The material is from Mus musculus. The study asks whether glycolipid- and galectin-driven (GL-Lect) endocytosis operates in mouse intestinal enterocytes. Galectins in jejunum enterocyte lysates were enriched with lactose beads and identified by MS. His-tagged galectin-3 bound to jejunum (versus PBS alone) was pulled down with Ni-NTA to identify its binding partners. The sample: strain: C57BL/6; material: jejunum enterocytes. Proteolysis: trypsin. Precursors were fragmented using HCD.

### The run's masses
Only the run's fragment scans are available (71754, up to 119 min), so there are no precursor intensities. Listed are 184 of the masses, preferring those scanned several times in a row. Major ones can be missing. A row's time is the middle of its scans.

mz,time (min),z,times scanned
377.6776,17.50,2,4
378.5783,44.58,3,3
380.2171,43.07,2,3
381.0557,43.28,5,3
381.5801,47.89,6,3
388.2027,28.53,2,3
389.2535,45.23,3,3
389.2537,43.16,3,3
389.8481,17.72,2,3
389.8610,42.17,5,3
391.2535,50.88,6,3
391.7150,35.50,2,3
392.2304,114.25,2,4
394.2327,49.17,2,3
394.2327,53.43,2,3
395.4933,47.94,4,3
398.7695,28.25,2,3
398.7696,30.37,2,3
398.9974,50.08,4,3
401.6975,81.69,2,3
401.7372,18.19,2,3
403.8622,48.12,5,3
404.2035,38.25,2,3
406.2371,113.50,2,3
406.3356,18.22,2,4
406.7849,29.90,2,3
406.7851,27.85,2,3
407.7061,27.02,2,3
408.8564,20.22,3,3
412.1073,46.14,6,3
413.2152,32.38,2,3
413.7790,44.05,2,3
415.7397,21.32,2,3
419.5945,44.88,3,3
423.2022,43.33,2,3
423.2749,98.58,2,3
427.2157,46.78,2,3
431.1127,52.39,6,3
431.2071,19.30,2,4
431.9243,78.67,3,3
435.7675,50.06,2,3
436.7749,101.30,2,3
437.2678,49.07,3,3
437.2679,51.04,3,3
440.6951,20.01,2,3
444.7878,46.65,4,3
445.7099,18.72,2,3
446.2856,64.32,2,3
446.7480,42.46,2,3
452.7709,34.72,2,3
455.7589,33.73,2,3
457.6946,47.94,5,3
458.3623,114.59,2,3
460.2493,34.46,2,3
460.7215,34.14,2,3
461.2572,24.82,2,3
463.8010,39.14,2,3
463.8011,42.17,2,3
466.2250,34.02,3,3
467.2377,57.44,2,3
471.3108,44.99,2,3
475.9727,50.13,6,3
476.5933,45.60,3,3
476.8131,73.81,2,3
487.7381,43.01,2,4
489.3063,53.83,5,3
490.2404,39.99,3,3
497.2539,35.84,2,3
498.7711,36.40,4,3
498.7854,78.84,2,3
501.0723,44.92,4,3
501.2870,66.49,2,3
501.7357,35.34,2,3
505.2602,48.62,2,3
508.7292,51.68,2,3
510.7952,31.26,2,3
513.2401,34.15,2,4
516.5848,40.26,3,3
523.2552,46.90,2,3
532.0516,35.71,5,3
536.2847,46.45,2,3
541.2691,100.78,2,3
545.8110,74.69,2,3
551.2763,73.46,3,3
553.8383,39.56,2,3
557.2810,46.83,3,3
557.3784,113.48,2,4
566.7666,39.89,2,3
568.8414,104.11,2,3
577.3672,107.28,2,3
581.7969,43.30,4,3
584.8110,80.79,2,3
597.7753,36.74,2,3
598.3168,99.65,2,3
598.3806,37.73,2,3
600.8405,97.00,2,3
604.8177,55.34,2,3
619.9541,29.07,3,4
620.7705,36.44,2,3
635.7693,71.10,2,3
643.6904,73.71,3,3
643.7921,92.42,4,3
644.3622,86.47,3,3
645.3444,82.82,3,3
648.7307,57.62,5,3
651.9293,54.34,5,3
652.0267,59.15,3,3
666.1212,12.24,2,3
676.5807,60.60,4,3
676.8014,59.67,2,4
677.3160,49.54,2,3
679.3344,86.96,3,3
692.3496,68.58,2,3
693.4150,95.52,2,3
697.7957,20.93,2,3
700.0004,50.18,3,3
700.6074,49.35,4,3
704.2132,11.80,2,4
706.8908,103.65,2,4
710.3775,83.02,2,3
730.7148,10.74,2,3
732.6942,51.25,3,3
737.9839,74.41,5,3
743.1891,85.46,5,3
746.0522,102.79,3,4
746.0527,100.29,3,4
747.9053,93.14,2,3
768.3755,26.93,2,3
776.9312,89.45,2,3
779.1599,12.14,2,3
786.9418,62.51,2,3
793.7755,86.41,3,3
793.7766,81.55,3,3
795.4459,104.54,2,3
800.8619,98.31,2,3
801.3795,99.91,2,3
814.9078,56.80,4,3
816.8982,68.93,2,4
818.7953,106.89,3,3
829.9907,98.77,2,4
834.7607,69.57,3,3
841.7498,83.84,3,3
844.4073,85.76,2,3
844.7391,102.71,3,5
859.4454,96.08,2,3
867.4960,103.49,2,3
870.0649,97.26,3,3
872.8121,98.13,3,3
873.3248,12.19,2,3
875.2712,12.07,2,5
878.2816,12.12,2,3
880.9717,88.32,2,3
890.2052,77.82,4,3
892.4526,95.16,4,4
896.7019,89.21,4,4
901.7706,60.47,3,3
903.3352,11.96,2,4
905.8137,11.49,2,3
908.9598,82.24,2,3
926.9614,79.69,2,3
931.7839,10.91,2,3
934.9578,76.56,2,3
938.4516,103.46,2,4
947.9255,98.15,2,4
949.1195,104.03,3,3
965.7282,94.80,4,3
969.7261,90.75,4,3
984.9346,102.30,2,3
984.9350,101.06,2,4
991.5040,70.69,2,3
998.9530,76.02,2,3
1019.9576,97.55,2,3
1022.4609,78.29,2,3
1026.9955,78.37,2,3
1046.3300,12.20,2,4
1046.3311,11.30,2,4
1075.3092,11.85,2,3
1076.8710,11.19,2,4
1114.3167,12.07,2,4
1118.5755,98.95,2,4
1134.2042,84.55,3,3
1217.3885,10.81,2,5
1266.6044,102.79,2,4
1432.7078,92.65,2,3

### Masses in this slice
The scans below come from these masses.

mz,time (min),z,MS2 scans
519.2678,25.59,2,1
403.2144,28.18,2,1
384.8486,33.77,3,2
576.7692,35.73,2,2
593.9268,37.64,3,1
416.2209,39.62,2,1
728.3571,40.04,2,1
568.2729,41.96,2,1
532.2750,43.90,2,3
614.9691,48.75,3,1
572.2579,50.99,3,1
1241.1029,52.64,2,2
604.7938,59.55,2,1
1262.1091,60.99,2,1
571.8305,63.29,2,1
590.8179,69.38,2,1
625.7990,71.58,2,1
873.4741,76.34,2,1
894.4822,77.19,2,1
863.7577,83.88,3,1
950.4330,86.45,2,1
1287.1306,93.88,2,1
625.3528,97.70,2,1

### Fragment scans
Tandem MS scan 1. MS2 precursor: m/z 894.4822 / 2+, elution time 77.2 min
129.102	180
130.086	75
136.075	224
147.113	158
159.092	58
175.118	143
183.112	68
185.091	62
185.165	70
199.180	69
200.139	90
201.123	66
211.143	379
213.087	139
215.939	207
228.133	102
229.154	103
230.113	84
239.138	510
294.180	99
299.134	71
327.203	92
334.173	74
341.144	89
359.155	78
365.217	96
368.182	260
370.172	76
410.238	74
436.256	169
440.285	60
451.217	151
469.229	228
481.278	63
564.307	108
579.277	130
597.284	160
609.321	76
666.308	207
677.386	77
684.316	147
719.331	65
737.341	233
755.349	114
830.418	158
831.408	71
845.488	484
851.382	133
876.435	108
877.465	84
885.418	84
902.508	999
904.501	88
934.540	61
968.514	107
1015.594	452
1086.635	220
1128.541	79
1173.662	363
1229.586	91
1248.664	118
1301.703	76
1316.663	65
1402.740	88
Fragment matches: 147.113 = y1 +K; 294.180 = y2 +F; 365.217 = y3 +A; 436.256 = y4 +A; 564.307 = y5 +Q; 845.488 = y8 +PAL; 902.508 = y9 +G; 1015.594 = y10 +L; 1086.635 = y11 +A; 1173.662 = y12 +S; 129.102 = y1-H2O; 130.086 = y1-NH3; 239.138 = b2-H2O; 368.182 = b3-H2O; 469.229 = b4-H2O; 597.284 = b5-H2O; 684.316 = b6-H2O; 755.349 = b7-H2O; 229.154 = a2; 230.113 = internal TQ; 341.144 = internal ETQ-H2O; 359.155 = internal ETQ; 410.238 = internal PALQ; 481.278 = internal PALQA
Likeliest peptide: (ac)-TLETQSALGPALQAAFK
Confidence in the match: 85%
Lower-ranked matches: none found

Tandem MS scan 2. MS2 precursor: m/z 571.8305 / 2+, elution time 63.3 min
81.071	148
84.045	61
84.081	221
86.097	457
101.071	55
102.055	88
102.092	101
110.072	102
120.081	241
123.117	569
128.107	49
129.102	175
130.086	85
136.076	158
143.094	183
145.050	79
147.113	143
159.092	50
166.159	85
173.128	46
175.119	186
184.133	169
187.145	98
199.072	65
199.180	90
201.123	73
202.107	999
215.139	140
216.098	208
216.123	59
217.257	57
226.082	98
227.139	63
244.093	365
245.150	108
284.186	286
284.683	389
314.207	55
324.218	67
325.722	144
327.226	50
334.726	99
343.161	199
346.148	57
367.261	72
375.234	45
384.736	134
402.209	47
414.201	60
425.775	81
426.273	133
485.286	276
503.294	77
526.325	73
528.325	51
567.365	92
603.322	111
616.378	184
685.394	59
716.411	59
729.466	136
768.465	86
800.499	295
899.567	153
Fragment matches: 175.119 = y1 +R; 375.234 = y3 +SL; 503.294 = y4 +Q; 616.378 = y5 +L; 729.466 = y6 +I; 800.499 = y7 +A; 899.567 = y8 +V; 244.093 = b2 +NE; 343.161 = b3 +V; 414.201 = b4 +A; 485.286 = y4-H2O; 226.082 = b2-H2O; 216.098 = a2; 426.273 = internal AILQ; 84.045 = imm(E-H2O); 86.097 = imm(L/I); 101.071 = imm(Q); 102.055 = imm(E)
Likeliest peptide: NEVAILQSLR
Confidence in the match: 99%
Lower-ranked matches: none found

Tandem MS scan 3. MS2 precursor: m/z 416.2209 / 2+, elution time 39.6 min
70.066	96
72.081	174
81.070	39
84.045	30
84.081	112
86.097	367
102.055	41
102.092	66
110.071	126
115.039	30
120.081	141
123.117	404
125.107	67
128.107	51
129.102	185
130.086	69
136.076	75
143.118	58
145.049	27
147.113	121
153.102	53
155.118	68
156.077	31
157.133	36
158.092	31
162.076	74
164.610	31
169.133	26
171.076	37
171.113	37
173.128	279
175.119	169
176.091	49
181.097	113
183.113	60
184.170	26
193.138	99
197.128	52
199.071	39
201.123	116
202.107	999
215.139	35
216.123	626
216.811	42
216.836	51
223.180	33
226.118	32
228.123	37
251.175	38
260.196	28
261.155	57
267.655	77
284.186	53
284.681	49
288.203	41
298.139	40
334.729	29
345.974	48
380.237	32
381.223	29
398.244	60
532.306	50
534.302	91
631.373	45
Fragment matches: no assignments
Likeliest peptide: not identified

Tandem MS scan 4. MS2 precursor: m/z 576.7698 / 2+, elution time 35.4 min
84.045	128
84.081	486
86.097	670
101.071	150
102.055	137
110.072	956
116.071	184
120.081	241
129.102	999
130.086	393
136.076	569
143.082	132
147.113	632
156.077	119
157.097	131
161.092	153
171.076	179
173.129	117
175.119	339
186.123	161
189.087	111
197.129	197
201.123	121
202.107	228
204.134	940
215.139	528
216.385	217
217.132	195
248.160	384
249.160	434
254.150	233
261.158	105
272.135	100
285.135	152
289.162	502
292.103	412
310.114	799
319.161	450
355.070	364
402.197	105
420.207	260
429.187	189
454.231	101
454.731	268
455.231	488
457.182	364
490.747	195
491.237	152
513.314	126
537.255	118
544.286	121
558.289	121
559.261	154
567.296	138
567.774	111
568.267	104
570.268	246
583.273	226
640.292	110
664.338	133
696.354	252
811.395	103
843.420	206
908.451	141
Fragment matches: 147.113 = y1 +K; 204.134 = y2 +G; 319.161 = y3 +N(deam); 420.207 = y4 +T; 583.273 = y5 +Y; 696.354 = y6 +L; 843.420 = y7 +F; 490.747 = y8++ +H; 310.114 = b3 +GDH; 457.182 = b4 +F; 570.268 = b5 +L; 129.102 = y1-H2O; 130.086 = y1-NH3; 186.123 = y2-H2O; 402.197 = y4-H2O; 292.103 = b3-H2O; 429.187 = a4; 567.774 = p-H2O++; 568.267 = p-NH3++; 261.158 = internal FL; 285.135 = internal HF; 84.081 = imm(K-NH3); 86.097 = imm(L/I); 110.072 = imm(H); 120.081 = imm(F); 136.076 = imm(Y)
Likeliest peptide: GDHFLYTN(deam)GK
Confidence in the match: 99%
Lower-ranked matches: none found

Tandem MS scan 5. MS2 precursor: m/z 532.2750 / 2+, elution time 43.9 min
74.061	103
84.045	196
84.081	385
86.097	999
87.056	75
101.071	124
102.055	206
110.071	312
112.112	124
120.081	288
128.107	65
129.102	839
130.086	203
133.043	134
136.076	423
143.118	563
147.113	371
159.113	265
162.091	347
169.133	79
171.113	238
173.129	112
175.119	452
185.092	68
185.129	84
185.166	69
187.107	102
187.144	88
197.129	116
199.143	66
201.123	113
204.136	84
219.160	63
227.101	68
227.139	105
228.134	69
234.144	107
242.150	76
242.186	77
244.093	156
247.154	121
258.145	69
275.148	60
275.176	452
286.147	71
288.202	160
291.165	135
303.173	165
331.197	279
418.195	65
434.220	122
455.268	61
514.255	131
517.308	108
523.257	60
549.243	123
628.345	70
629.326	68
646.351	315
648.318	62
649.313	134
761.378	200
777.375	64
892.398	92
Fragment matches: 147.113 = y1 +K; 204.136 = y2 +G; 291.165 = y3 +S; 646.351 = y6 +QVQ; 761.378 = y7 +D; 303.173 = b2 +(+26)-IY; 418.195 = b3 +D; 129.102 = y1-H2O; 130.086 = y1-NH3; 187.107 = y2-NH3; 628.345 = y6-H2O; 629.326 = y6-NH3; 112.112 = a1; 275.176 = a2; 84.045 = imm(Q-NH3); 84.081 = imm(K-NH3); 86.097 = imm(L/I); 101.071 = imm(Q); 136.076 = imm(Y)
Likeliest peptide: (+26)-IYDQVQSGK
Confidence in the match: 85%
Lower-ranked matches: none found

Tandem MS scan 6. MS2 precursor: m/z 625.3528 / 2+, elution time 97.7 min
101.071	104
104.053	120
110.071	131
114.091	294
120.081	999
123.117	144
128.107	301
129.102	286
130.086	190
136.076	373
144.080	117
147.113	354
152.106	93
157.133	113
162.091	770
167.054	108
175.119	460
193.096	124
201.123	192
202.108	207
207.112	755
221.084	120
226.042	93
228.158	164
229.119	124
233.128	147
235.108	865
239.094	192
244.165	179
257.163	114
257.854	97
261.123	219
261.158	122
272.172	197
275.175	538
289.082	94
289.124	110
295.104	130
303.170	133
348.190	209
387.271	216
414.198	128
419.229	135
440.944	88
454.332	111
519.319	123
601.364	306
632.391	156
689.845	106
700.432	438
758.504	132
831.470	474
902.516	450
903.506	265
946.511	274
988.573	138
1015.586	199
Fragment matches: 175.119 = y1 +R; 387.271 = y3 +IV; 601.364 = y5 +VD; 700.432 = y6 +V; 831.470 = y7 +M; 902.516 = y8 +A; 1015.586 = y9 +L; 235.108 = b2 +SF; 348.190 = b3 +L; 419.229 = b4 +A; 257.163 = y2-NH3; 207.112 = a2; 201.123 = internal DI-CO; 229.119 = internal DI; 261.158 = internal FL; 104.053 = imm(M); 120.081 = imm(F)
Likeliest peptide: SFLAMVVDIVR
Confidence in the match: 99%
Lower-ranked matches: none found

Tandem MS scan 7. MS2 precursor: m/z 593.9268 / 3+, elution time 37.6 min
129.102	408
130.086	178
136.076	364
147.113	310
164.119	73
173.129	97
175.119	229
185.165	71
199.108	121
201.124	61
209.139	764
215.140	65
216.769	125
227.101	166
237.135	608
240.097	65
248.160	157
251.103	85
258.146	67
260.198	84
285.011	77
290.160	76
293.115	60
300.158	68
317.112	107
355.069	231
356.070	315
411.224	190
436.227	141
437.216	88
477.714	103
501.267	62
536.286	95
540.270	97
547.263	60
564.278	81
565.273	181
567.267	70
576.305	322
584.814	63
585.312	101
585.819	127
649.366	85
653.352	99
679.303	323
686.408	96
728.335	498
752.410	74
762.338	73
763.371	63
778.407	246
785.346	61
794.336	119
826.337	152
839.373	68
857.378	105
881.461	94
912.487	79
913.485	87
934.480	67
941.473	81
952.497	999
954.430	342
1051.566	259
Fragment matches: 175.119 = y1 +R; 565.273 = y4 +ENF; 728.335 = y5 +Y; 857.378 = y6 +E; 954.430 = y7 +P; 477.714 = y7++; 564.278 = b5; 679.303 = b6 +D; 826.337 = b7 +M(ox); 547.263 = y4-H2O; 839.373 = y6-H2O; 199.108 = b2-NH3; 762.338 = b7-CH4SO; 136.076 = imm(Y)
Likeliest peptide: KSGYQDM(ox)PEYENFR
Confidence in the match: 99%
Lower-ranked matches: none found
Likely also present: HVAEVLEYTK, charge 2, m/z 594.82; its peaks: 147.113 = y1; 237.135 = b2; 248.160 = y2; 411.224 = y3; 437.216 = b4; 536.286 = b5; 540.270 = y4; 649.366 = b6; 653.352 = y5; 778.407 = b7; 881.461 = y7; 941.473 = b8; 952.497 = y8; 1051.566 = y9

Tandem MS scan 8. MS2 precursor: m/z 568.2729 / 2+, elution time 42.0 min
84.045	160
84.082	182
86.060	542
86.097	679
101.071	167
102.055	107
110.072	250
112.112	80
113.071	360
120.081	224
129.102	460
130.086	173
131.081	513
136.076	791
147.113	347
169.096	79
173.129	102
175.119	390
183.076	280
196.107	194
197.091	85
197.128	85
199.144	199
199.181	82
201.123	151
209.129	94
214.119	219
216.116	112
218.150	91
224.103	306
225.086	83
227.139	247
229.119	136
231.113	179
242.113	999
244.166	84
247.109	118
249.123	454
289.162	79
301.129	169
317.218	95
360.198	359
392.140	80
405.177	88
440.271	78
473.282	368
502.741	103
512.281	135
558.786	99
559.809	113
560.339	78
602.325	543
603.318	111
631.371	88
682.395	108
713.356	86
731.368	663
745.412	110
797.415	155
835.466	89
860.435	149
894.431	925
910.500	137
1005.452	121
Fragment matches: 175.119 = y1 +R; 289.162 = y2 +N; 360.198 = y3 +A; 473.282 = y4 +I; 602.325 = y5 +E; 731.368 = y6 +E; 894.431 = y7 +Y; 242.113 = b2 +(ac)-AQ; 405.177 = b3 +Y; 713.356 = y6-H2O; 502.741 = y8-H2O++; 224.103 = b2-H2O; 225.086 = b2-NH3; 86.060 = a1; 214.119 = a2; 84.045 = imm(E-H2O); 86.097 = imm(L/I); 101.071 = imm(Q); 102.055 = imm(E); 136.076 = imm(Y)
Likeliest peptide: (ac)-AQYEEIANR
Confidence in the match: 85%
Lower-ranked matches: none found

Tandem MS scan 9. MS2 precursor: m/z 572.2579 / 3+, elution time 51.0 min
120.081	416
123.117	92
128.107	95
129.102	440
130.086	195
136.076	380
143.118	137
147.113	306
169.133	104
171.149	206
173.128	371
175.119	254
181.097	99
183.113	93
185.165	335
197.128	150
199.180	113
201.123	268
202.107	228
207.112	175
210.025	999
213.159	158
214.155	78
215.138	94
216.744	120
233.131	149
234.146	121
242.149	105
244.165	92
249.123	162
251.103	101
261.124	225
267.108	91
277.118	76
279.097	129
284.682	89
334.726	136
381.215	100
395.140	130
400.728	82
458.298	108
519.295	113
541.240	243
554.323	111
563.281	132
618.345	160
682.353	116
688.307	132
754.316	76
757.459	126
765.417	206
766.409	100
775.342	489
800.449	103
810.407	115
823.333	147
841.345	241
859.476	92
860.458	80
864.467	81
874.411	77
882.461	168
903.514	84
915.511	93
Fragment matches: 147.113 = y1 +K; 234.146 = y2 +S; 381.215 = y3 +F; 541.240 = y4 +C(cam); 688.307 = y5 +F; 775.342 = y6 +S; 874.411 = y7 +V; 213.159 = b2 +LV; 754.316 = b6; 841.345 = b7 +S; 129.102 = y1-H2O; 130.086 = y1-NH3; 823.333 = b7-H2O; 185.165 = a2; 395.140 = internal SFC(cam); 120.081 = imm(F)
Likeliest peptide: LVEHC(cam)DSVSFC(cam)FSK
Confidence in the match: 99%
Lower-ranked matches: none found

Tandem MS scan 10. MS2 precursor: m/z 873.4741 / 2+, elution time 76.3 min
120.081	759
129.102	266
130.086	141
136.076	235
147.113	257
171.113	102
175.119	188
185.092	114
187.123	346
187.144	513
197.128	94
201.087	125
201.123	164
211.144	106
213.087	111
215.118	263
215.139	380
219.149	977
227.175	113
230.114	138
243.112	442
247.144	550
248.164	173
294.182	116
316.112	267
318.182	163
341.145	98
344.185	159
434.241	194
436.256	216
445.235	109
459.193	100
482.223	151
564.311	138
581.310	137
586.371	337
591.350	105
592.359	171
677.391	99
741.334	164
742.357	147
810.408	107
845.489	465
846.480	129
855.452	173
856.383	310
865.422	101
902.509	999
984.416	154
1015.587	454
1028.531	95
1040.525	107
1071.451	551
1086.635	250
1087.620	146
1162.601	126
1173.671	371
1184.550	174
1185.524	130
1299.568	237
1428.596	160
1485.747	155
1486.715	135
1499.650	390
Against scan 1, the neutral mass is about 42.02 Da lighter. Recurring here: scan 1's y2, y4, y5, y8, y9, y10, y11 and y12.
Fragment matches: 147.113 = y1 +K; 294.182 = y2 +F; 436.256 = y4 +AA; 564.311 = y5 +Q; 677.391 = y6 +L; 845.489 = y8 +PA; 902.509 = y9 +G; 1015.587 = y10 +L; 1086.635 = y11 +A; 1173.671 = y12 +S; 215.139 = b2 +TL; 344.185 = b3 +E; 445.235 = b4 +T; 129.102 = y1-H2O; 130.086 = y1-NH3; 197.128 = b2-H2O; 187.144 = a2; 120.081 = imm(F)
Likeliest peptide: TLETQSALGPALQAAFK
Confidence in the match: 99%
Lower-ranked matches: none found

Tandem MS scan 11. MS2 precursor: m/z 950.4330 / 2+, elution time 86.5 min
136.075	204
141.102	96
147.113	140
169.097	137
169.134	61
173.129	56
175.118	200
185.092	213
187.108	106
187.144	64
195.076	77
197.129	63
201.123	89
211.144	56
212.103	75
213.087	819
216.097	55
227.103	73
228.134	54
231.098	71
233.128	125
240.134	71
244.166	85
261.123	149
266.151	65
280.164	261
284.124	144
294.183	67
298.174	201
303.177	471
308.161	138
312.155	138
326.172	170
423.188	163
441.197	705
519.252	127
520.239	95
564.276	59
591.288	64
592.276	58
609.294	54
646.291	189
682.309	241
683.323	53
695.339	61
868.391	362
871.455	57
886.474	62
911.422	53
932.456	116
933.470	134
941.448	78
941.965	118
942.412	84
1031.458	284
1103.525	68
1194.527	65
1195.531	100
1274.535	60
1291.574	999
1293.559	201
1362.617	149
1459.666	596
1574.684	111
Fragment matches: 175.118 = y1 +R; 303.177 = y2 +Q; 519.252 = y4 +TD; 682.309 = y5 +Y; 868.391 = y6 +W; 1031.458 = y7 +Y; 1194.527 = y8 +Y; 1291.574 = y9 +P; 646.291 = y9++; 1362.617 = y10 +A; 1459.666 = y11 +P; 1574.684 = y12 +D; 213.087 = b2 +(+26)-EG; 326.172 = b3 +I; 441.197 = b4 +D; 609.294 = b6 +PA; 1274.535 = y9-NH3; 195.076 = b2-H2O; 308.161 = b3-H2O; 423.188 = b4-H2O; 520.239 = b5-H2O; 185.092 = a2; 298.174 = a3; 141.102 = internal PA-CO; 169.097 = internal PA; 233.128 = internal PY-CO; 261.123 = internal PY; 266.151 = internal PAP; 284.124 = internal DPA; 592.276 = internal PAPYY; 136.075 = imm(Y)
Likeliest peptide: (+26)-EGIDPAPYYWYTDQR
Confidence in the match: 80%
Lower-ranked matches: none found

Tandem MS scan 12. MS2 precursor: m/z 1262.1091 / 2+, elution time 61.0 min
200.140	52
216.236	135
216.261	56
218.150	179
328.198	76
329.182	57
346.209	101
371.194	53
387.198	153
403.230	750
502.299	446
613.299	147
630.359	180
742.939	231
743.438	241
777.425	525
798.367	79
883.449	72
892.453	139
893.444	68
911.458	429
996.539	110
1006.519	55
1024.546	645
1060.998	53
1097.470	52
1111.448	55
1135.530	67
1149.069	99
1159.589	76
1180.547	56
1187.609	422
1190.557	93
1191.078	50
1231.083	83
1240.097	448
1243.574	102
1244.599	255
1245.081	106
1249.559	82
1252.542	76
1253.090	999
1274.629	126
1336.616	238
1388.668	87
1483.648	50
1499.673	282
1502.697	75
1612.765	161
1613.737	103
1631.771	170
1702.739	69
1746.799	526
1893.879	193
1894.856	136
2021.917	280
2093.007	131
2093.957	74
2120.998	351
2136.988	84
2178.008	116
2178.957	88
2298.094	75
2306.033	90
Fragment matches: 218.150 = y2 +AK; 346.209 = y3 +Q; 403.230 = y4 +G; 502.299 = y5 +V; 630.359 = y6 +Q; 777.425 = y7 +F; 892.453 = y8 +D; 1135.530 = y10 +NE; 1249.559 = y11 +N; 1336.616 = y12 +S; 1499.673 = y13 +Y; 1612.765 = y14 +I; 2136.988 = y19; 1190.557 = y21++ +SR; 387.198 = b3 +(ac)-TSR; 613.299 = b5 +PE; 798.367 = b7 +NA; 911.458 = b8 +I; 1024.546 = b9 +I; 1187.609 = b10 +Y; 1274.629 = b11 +S; 1388.668 = b12 +N; 1502.697 = b13 +N; 1631.771 = b14 +E; 1746.799 = b15 +D; 1893.879 = b16 +F; 2021.917 = b17 +Q; 2120.998 = b18 +V; 1060.998 = b18++; 2178.008 = b19 +G; 2306.033 = b20 +Q; 200.140 = y2-H2O; 328.198 = y3-H2O; 329.182 = y3-NH3; 893.444 = b8-H2O; 1006.519 = b9-H2O; 1613.737 = b14-H2O; 1180.547 = b21-NH3++; 1253.090 = p-H2O++
Likeliest peptide: (ac)-TSRPENAIIYSNNEDFQVGQAK
Confidence in the match: 75%
Lower-ranked matches: none found

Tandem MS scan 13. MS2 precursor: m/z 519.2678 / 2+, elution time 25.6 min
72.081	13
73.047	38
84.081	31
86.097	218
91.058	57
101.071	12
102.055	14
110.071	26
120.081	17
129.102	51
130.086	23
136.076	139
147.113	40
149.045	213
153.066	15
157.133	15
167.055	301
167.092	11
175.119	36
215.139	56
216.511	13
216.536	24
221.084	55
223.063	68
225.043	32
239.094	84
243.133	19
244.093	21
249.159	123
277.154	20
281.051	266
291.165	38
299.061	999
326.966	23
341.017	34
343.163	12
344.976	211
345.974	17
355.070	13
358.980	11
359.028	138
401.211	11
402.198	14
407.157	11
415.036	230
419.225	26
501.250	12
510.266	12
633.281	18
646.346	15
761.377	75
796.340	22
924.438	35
Against scan 5, the neutral mass is about 26.01 Da lighter. The peaks in common include that scan's y1, y3, y6 and y7. Moved by the same mass: that scan's b2 to 277.154.
Fragment matches: 147.113 = y1 +K; 291.165 = y3 +SG; 419.225 = y4 +Q; 646.346 = y6 +QV; 761.377 = y7 +D; 924.438 = y8 +Y; 277.154 = b2 +IY; 129.102 = y1-H2O; 130.086 = y1-NH3; 401.211 = y4-H2O; 402.198 = y4-NH3; 249.159 = a2; 72.081 = imm(V); 84.081 = imm(K-NH3); 86.097 = imm(L/I); 101.071 = imm(Q); 136.076 = imm(Y)
Likeliest peptide: IYDQVQSGK
Confidence in the match: 99%
Lower-ranked matches: none found

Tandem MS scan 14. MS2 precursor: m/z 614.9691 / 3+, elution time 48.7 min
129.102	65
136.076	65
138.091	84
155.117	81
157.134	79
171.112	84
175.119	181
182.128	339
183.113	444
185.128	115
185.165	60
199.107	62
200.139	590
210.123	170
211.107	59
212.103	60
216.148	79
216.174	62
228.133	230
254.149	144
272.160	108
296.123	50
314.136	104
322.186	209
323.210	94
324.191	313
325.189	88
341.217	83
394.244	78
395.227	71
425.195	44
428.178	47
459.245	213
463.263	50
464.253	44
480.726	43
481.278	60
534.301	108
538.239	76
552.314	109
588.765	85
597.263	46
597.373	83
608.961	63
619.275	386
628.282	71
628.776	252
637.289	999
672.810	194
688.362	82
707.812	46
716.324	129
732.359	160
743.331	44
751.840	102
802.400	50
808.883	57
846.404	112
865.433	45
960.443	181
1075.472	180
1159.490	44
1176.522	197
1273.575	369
Fragment matches: 175.119 = y1 +R; 322.186 = y2 +F; 459.245 = y3 +H; 619.275 = y4 +C(cam); 732.359 = y5 +L; 846.404 = y6 +N; 960.443 = y7 +N; 480.726 = y7++; 1075.472 = y8 +D; 538.239 = y8++; 1176.522 = y9 +T; 588.765 = y9++; 1273.575 = y10 +P; 637.289 = y10++; 672.810 = y11++ +A; 716.324 = y12++ +S; 751.840 = y13++ +A; 228.133 = b2 +QV; 341.217 = b3 +L; 1159.490 = y9-NH3; 628.282 = y10-H2O++; 628.776 = y10-NH3++; 707.812 = y12-NH3++; 743.331 = y13-NH3++; 210.123 = b2-H2O; 211.107 = b2-NH3; 323.210 = b3-H2O; 324.191 = b3-NH3; 394.244 = b4-H2O; 395.227 = b4-NH3; 481.278 = b5-H2O; 552.314 = b6-H2O; 865.433 = b9-H2O; 200.139 = a2; 608.961 = p-H2O+++; 157.134 = internal LA-CO; 171.112 = internal PT-CO; 185.128 = internal LA; 199.107 = internal PT; 254.149 = internal LAS-H2O; 272.160 = internal LAS; 296.123 = internal PTD-H2O; 314.136 = internal PTD; 428.178 = internal PTDN
Likeliest peptide: QVLASAPTDNNLC(cam)HFR
Confidence in the match: 99%
Lower-ranked matches: none found

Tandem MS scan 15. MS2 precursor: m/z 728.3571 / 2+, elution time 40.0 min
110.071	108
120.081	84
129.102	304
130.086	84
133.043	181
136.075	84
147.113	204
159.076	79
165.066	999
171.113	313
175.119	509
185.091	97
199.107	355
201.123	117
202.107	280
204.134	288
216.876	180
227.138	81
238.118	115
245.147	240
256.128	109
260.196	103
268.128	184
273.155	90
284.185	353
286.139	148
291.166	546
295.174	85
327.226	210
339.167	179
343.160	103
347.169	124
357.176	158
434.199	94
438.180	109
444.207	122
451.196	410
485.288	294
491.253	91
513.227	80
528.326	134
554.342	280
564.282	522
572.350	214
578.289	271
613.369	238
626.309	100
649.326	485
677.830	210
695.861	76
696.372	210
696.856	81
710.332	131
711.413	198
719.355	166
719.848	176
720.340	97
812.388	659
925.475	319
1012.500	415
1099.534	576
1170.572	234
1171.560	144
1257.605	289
Fragment matches: 175.119 = y1 +R; 491.253 = y4 +STQ; 578.289 = y5 +S; 649.326 = y6 +A; 812.388 = y7 +Y; 925.475 = y8 +L; 1012.500 = y9 +S; 1099.534 = y10 +S; 1170.572 = y11 +A; 1257.605 = y12 +S; 677.830 = y13++ +P; 199.107 = b2 +TP; 286.139 = b3 +S; 357.176 = b4 +A; 444.207 = b5 +S; 268.128 = b3-H2O; 339.167 = b4-H2O; 513.227 = b6-H2O; 626.309 = b7-H2O; 171.113 = a2; 719.355 = p-H2O++; 719.848 = p-NH3++; 159.076 = internal SA; 185.091 = internal PS; 201.123 = internal SL; 238.118 = internal PSA-H2O; 256.128 = internal PSA; 343.160 = internal PSAS; 136.075 = imm(Y)
Likeliest peptide: TPSASSLYASSTQR
Confidence in the match: 99%
Lower-ranked matches: none found

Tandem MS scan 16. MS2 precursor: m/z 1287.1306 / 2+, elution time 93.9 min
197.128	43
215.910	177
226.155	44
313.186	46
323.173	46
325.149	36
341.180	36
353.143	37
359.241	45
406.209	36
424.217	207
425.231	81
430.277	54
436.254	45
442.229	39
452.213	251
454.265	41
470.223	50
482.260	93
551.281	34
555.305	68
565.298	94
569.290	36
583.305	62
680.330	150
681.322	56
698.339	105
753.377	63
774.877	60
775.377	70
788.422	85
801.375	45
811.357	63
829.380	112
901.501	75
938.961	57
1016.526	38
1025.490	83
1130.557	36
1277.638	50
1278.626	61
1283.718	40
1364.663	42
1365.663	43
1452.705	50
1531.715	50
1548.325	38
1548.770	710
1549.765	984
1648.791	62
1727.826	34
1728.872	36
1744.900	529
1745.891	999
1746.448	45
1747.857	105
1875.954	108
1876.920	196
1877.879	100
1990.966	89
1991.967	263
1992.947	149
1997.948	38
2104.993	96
Fragment matches: 359.241 = y3 +ALR; 430.277 = y4 +A; 788.422 = y7 +TQE; 901.501 = y8 +I; 1016.526 = y9 +D; 1277.638 = y11 +FN; 1364.663 = y12 +S; 1548.770 = y14 +PS; 774.877 = y14++; 1744.900 = y16 +PV; 1875.954 = y17 +M; 1990.966 = y18 +D; 470.223 = b5; 583.305 = b6 +L; 698.339 = b7 +D; 829.380 = b8 +M; 1025.490 = b10 +PV; 1531.715 = y14-NH3; 1727.826 = y16-NH3; 353.143 = b4-H2O; 452.213 = b5-H2O; 565.298 = b6-H2O; 680.330 = b7-H2O; 811.357 = b8-H2O; 1997.948 = b19-NH3; 442.229 = a5; 801.375 = a8; 1278.626 = p-NH3++; 341.180 = internal SGPV; 775.377 = y14++ iso1; 1365.663 = y12 iso1; 1549.765 = y14 iso1; 1745.891 = y16 iso1
Likeliest peptide: ESGPVLDMPVPSSFNDITQEAALR
Confidence in the match: 99%
Lower-ranked matches: none found

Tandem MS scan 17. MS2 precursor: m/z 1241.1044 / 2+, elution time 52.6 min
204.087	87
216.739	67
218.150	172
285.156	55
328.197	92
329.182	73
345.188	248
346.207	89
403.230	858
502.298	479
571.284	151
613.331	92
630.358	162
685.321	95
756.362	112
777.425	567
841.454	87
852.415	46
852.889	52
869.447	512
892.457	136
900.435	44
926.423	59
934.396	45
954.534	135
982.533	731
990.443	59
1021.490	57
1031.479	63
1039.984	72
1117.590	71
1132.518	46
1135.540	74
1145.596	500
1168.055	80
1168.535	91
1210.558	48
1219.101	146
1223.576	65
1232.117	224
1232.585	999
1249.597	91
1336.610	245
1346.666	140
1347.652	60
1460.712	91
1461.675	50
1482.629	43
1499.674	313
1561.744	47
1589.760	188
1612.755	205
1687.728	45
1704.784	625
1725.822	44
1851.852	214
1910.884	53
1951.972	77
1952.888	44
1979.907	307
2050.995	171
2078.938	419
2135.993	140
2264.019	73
Fragment matches: 218.150 = y2 +AK; 346.207 = y3 +Q; 403.230 = y4 +G; 502.298 = y5 +V; 630.358 = y6 +Q; 777.425 = y7 +F; 892.457 = y8 +D; 1021.490 = y9 +E; 1135.540 = y10 +N; 1249.597 = y11 +N; 1336.610 = y12 +S; 1499.674 = y13 +Y; 1612.755 = y14 +I; 1725.822 = y15 +I; 345.188 = b3 +TSR; 571.284 = b5 +PE; 685.321 = b6 +N; 756.362 = b7 +A; 869.447 = b8 +I; 982.533 = b9 +I; 1145.596 = b10 +Y; 1346.666 = b12 +SN; 1460.712 = b13 +N; 1589.760 = b14 +E; 1704.784 = b15 +D; 852.889 = b15++; 1851.852 = b16 +F; 926.423 = b16++; 1979.907 = b17 +Q; 990.443 = b17++; 1039.984 = b18++ +V; 2135.993 = b19 +G; 1132.518 = b20++ +Q; 1168.055 = b21++ +A; 328.197 = y3-H2O; 329.182 = y3-NH3; 613.331 = y6-NH3; 1482.629 = y13-NH3; 852.415 = b8-NH3; 1031.479 = b18-NH3++; 841.454 = a8; 954.534 = a9; 1232.585 = p-NH3++; 285.156 = internal QVG
Likeliest peptide: TSRPENAIIYSNNEDFQVGQAK
Confidence in the match: 99%
Lower-ranked matches: none found

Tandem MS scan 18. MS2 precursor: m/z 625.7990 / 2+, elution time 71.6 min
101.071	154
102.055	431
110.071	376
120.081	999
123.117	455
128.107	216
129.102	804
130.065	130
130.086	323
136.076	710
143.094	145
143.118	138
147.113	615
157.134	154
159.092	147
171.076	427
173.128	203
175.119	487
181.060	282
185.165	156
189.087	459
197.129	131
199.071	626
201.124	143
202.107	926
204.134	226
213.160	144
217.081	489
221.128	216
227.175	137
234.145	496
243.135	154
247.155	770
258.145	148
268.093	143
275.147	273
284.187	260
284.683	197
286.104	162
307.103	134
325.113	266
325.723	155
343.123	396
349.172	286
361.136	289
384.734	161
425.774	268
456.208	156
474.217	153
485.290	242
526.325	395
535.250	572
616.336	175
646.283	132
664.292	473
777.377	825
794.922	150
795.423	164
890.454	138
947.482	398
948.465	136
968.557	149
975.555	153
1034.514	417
Fragment matches: 147.113 = y1 +K; 234.145 = y2 +S; 349.172 = y3 +D; 535.250 = y4 +W; 664.292 = y5 +E; 777.377 = y6 +L; 890.454 = y7 +L; 947.482 = y8 +G; 1034.514 = y9 +S; 217.081 = b2 +(ac)-SS; 361.136 = b4 +SG; 474.217 = b5 +L; 129.102 = y1-H2O; 130.086 = y1-NH3; 646.283 = y5-H2O; 199.071 = b2-H2O; 286.104 = b3-H2O; 343.123 = b4-H2O; 456.208 = b5-H2O; 102.055 = a1; 189.087 = a2; 258.145 = internal SGL; 159.092 = imm(W)
Likeliest peptide: (ac)-SSSGLLEWDSK
Confidence in the match: 85%
Lower-ranked matches: none found

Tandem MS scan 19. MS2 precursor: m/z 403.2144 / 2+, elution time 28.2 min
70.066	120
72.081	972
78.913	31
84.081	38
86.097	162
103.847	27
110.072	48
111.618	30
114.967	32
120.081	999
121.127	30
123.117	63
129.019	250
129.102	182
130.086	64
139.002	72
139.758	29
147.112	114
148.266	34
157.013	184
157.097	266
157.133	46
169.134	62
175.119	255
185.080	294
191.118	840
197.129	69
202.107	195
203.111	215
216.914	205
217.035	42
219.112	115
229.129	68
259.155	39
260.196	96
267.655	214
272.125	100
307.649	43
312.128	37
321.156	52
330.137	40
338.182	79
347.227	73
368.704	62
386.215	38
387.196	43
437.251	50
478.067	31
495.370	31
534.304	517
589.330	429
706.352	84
Fragment matches: 175.119 = y1 +R; 338.182 = y2 +Y; 437.251 = y3 +V; 534.304 = y4 +P; 267.655 = y4++; 706.352 = y6 +GD; 157.097 = b2 +VG; 272.125 = b3 +D; 321.156 = y2-NH3; 129.102 = a2; 70.066 = imm(P); 72.081 = imm(V)
Likeliest peptide: VGDPVYR
Confidence in the match: 99%
Lower-ranked matches: none found

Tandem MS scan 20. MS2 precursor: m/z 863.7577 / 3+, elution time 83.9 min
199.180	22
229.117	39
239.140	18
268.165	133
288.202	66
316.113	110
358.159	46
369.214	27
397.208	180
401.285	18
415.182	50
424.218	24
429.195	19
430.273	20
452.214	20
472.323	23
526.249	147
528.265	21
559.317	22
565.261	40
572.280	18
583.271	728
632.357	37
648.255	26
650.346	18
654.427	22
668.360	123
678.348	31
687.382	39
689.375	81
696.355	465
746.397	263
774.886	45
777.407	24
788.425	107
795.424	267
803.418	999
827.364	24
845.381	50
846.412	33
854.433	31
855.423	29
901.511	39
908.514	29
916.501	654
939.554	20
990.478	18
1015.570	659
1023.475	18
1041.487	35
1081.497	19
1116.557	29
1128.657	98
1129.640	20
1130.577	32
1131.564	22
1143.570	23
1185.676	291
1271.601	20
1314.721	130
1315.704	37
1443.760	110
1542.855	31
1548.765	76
Against scan 16, the neutral mass is about 16.00 Da heavier. The peaks in common include scan 16's y4, y7, y8, y14 and y14++. Moved by the same mass: that scan's b8 to 845.381, b10 to 1041.487.
Fragment matches: 288.202 = y2 +LR; 430.273 = y4 +AA; 559.317 = y5 +E; 687.382 = y6 +Q; 788.425 = y7 +T; 901.511 = y8 +I; 1130.577 = y10 +ND; 1548.765 = y14; 774.886 = y14++; 845.381 = b8; 1041.487 = b10 +PV; 452.214 = b5-H2O; 827.364 = b8-H2O; 1023.475 = b10-H2O
Likeliest peptide: ESGPVLDM(ox)PVPSSFNDITQEAALR
Confidence in the match: 90%
Lower-ranked matches: none found

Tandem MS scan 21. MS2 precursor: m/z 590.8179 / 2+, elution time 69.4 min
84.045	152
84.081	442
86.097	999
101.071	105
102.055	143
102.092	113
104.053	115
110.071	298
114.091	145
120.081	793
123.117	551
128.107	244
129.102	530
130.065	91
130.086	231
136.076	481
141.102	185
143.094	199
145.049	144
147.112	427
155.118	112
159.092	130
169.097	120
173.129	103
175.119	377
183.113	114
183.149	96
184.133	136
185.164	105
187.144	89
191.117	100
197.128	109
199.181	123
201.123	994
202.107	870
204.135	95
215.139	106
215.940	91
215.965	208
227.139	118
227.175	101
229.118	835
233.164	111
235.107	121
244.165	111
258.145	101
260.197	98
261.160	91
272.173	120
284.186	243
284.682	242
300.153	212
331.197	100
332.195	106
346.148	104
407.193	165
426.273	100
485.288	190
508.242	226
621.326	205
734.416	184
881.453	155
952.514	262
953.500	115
Fragment matches: 147.112 = y1 +K; 407.193 = y3 +ME; 508.242 = y4 +T; 621.326 = y5 +I; 734.416 = y6 +L; 952.514 = y8 +AF; 229.118 = b2 +VE; 300.153 = b3 +A; 129.102 = y1-H2O; 130.086 = y1-NH3; 258.145 = y2-H2O; 201.123 = a2; 332.195 = internal AFL; 84.045 = imm(E-H2O); 84.081 = imm(K-NH3); 86.097 = imm(L/I); 102.055 = imm(E); 104.053 = imm(M); 120.081 = imm(F)
Likeliest peptide: VEAFLITMEK
Confidence in the match: 99%
Lower-ranked matches: none found

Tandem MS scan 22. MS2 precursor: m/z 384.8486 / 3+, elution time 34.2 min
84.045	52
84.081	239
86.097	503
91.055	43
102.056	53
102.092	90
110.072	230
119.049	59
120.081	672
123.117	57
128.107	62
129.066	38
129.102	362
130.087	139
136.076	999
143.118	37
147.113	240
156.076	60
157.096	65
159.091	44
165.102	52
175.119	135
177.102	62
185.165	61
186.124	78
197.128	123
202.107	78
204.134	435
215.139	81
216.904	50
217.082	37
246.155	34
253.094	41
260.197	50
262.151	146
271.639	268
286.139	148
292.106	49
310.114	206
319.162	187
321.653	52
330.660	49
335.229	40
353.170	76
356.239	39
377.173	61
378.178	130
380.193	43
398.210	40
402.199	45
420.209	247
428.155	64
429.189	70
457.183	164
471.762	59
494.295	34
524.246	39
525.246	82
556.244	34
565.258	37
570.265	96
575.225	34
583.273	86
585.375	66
Same neutral mass as scan 4, at another charge. Shared peaks include that scan's b3, b4, b5, y1, y2, y3, y4 and y5.
Fragment matches: 147.113 = y1 +K; 204.134 = y2 +G; 319.162 = y3 +N(deam); 420.209 = y4 +T; 583.273 = y5 +Y; 310.114 = b3 +GDH; 457.183 = b4 +F; 570.265 = b5 +L; 129.102 = y1-H2O; 130.087 = y1-NH3; 186.124 = y2-H2O; 402.199 = y4-H2O; 565.258 = y5-H2O; 292.106 = b3-H2O; 429.189 = a4; 217.082 = internal TN(deam); 253.094 = internal DH; 84.081 = imm(K-NH3); 86.097 = imm(L/I); 110.072 = imm(H); 120.081 = imm(F); 136.076 = imm(Y)
Likeliest peptide: GDHFLYTN(deam)GK
Confidence in the match: 99%
Lower-ranked matches: none found

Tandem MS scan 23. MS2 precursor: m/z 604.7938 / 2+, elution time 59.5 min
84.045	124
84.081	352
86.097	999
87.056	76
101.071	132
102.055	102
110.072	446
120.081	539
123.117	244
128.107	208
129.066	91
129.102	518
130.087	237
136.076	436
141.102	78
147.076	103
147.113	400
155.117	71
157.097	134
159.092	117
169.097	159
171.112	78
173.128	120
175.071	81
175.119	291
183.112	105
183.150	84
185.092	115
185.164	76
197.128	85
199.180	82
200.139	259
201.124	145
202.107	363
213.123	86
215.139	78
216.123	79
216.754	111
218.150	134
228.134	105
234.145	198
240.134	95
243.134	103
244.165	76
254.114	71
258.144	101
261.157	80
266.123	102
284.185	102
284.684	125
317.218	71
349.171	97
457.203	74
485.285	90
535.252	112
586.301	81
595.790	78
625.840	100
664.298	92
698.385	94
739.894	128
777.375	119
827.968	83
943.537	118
Relative to scan 18, this peptide measures about 42.01 Da lighter. The peaks in common include scan 18's y1, y2, y3, y4, y5 and y6. Shifted by that mass: scan 18's b2 to 175.071.
Fragment matches: 147.113 = y1 +K; 234.145 = y2 +S; 349.171 = y3 +D; 535.252 = y4 +W; 664.298 = y5 +E; 777.375 = y6 +L; 175.071 = b2 +SS; 129.102 = y1-H2O; 130.087 = y1-NH3; 147.076 = a2; 595.790 = p-H2O++; 240.134 = internal SGL-H2O; 258.144 = internal SGL; 84.045 = imm(E-H2O); 84.081 = imm(K-NH3); 86.097 = imm(L/I); 102.055 = imm(E); 159.092 = imm(W)
Likeliest peptide: SSSGLLEWDSK
Confidence in the match: 99%
Lower-ranked matches: none found

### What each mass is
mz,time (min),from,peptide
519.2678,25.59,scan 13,IYDQVQSGK
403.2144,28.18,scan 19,VGDPVYR
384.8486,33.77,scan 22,GDHFLYTN(deam)GK
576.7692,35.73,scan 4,GDHFLYTN(deam)GK
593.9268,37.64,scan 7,KSGYQDM(ox)PEYENFR
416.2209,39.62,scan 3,unknown
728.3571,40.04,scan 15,TPSASSLYASSTQR
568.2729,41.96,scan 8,(ac)-AQYEEIANR
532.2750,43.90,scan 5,(+26)-IYDQVQSGK
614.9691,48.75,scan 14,QVLASAPTDNNLC(cam)HFR
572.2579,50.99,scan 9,LVEHC(cam)DSVSFC(cam)FSK
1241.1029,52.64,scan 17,TSRPENAIIYSNNEDFQVGQAK
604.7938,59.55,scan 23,SSSGLLEWDSK
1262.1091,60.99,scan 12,(ac)-TSRPENAIIYSNNEDFQVGQAK (uncertain)
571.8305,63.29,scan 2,NEVAILQSLR
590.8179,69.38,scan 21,VEAFLITMEK
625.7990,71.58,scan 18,(ac)-SSSGLLEWDSK
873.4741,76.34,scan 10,TLETQSALGPALQAAFK
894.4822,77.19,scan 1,(ac)-TLETQSALGPALQAAFK
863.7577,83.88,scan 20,ESGPVLDM(ox)PVPSSFNDITQEAALR
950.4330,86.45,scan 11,(+26)-EGIDPAPYYWYTDQR (uncertain)
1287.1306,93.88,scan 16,ESGPVLDMPVPSSFNDITQEAALR
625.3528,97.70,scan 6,SFLAMVVDIVR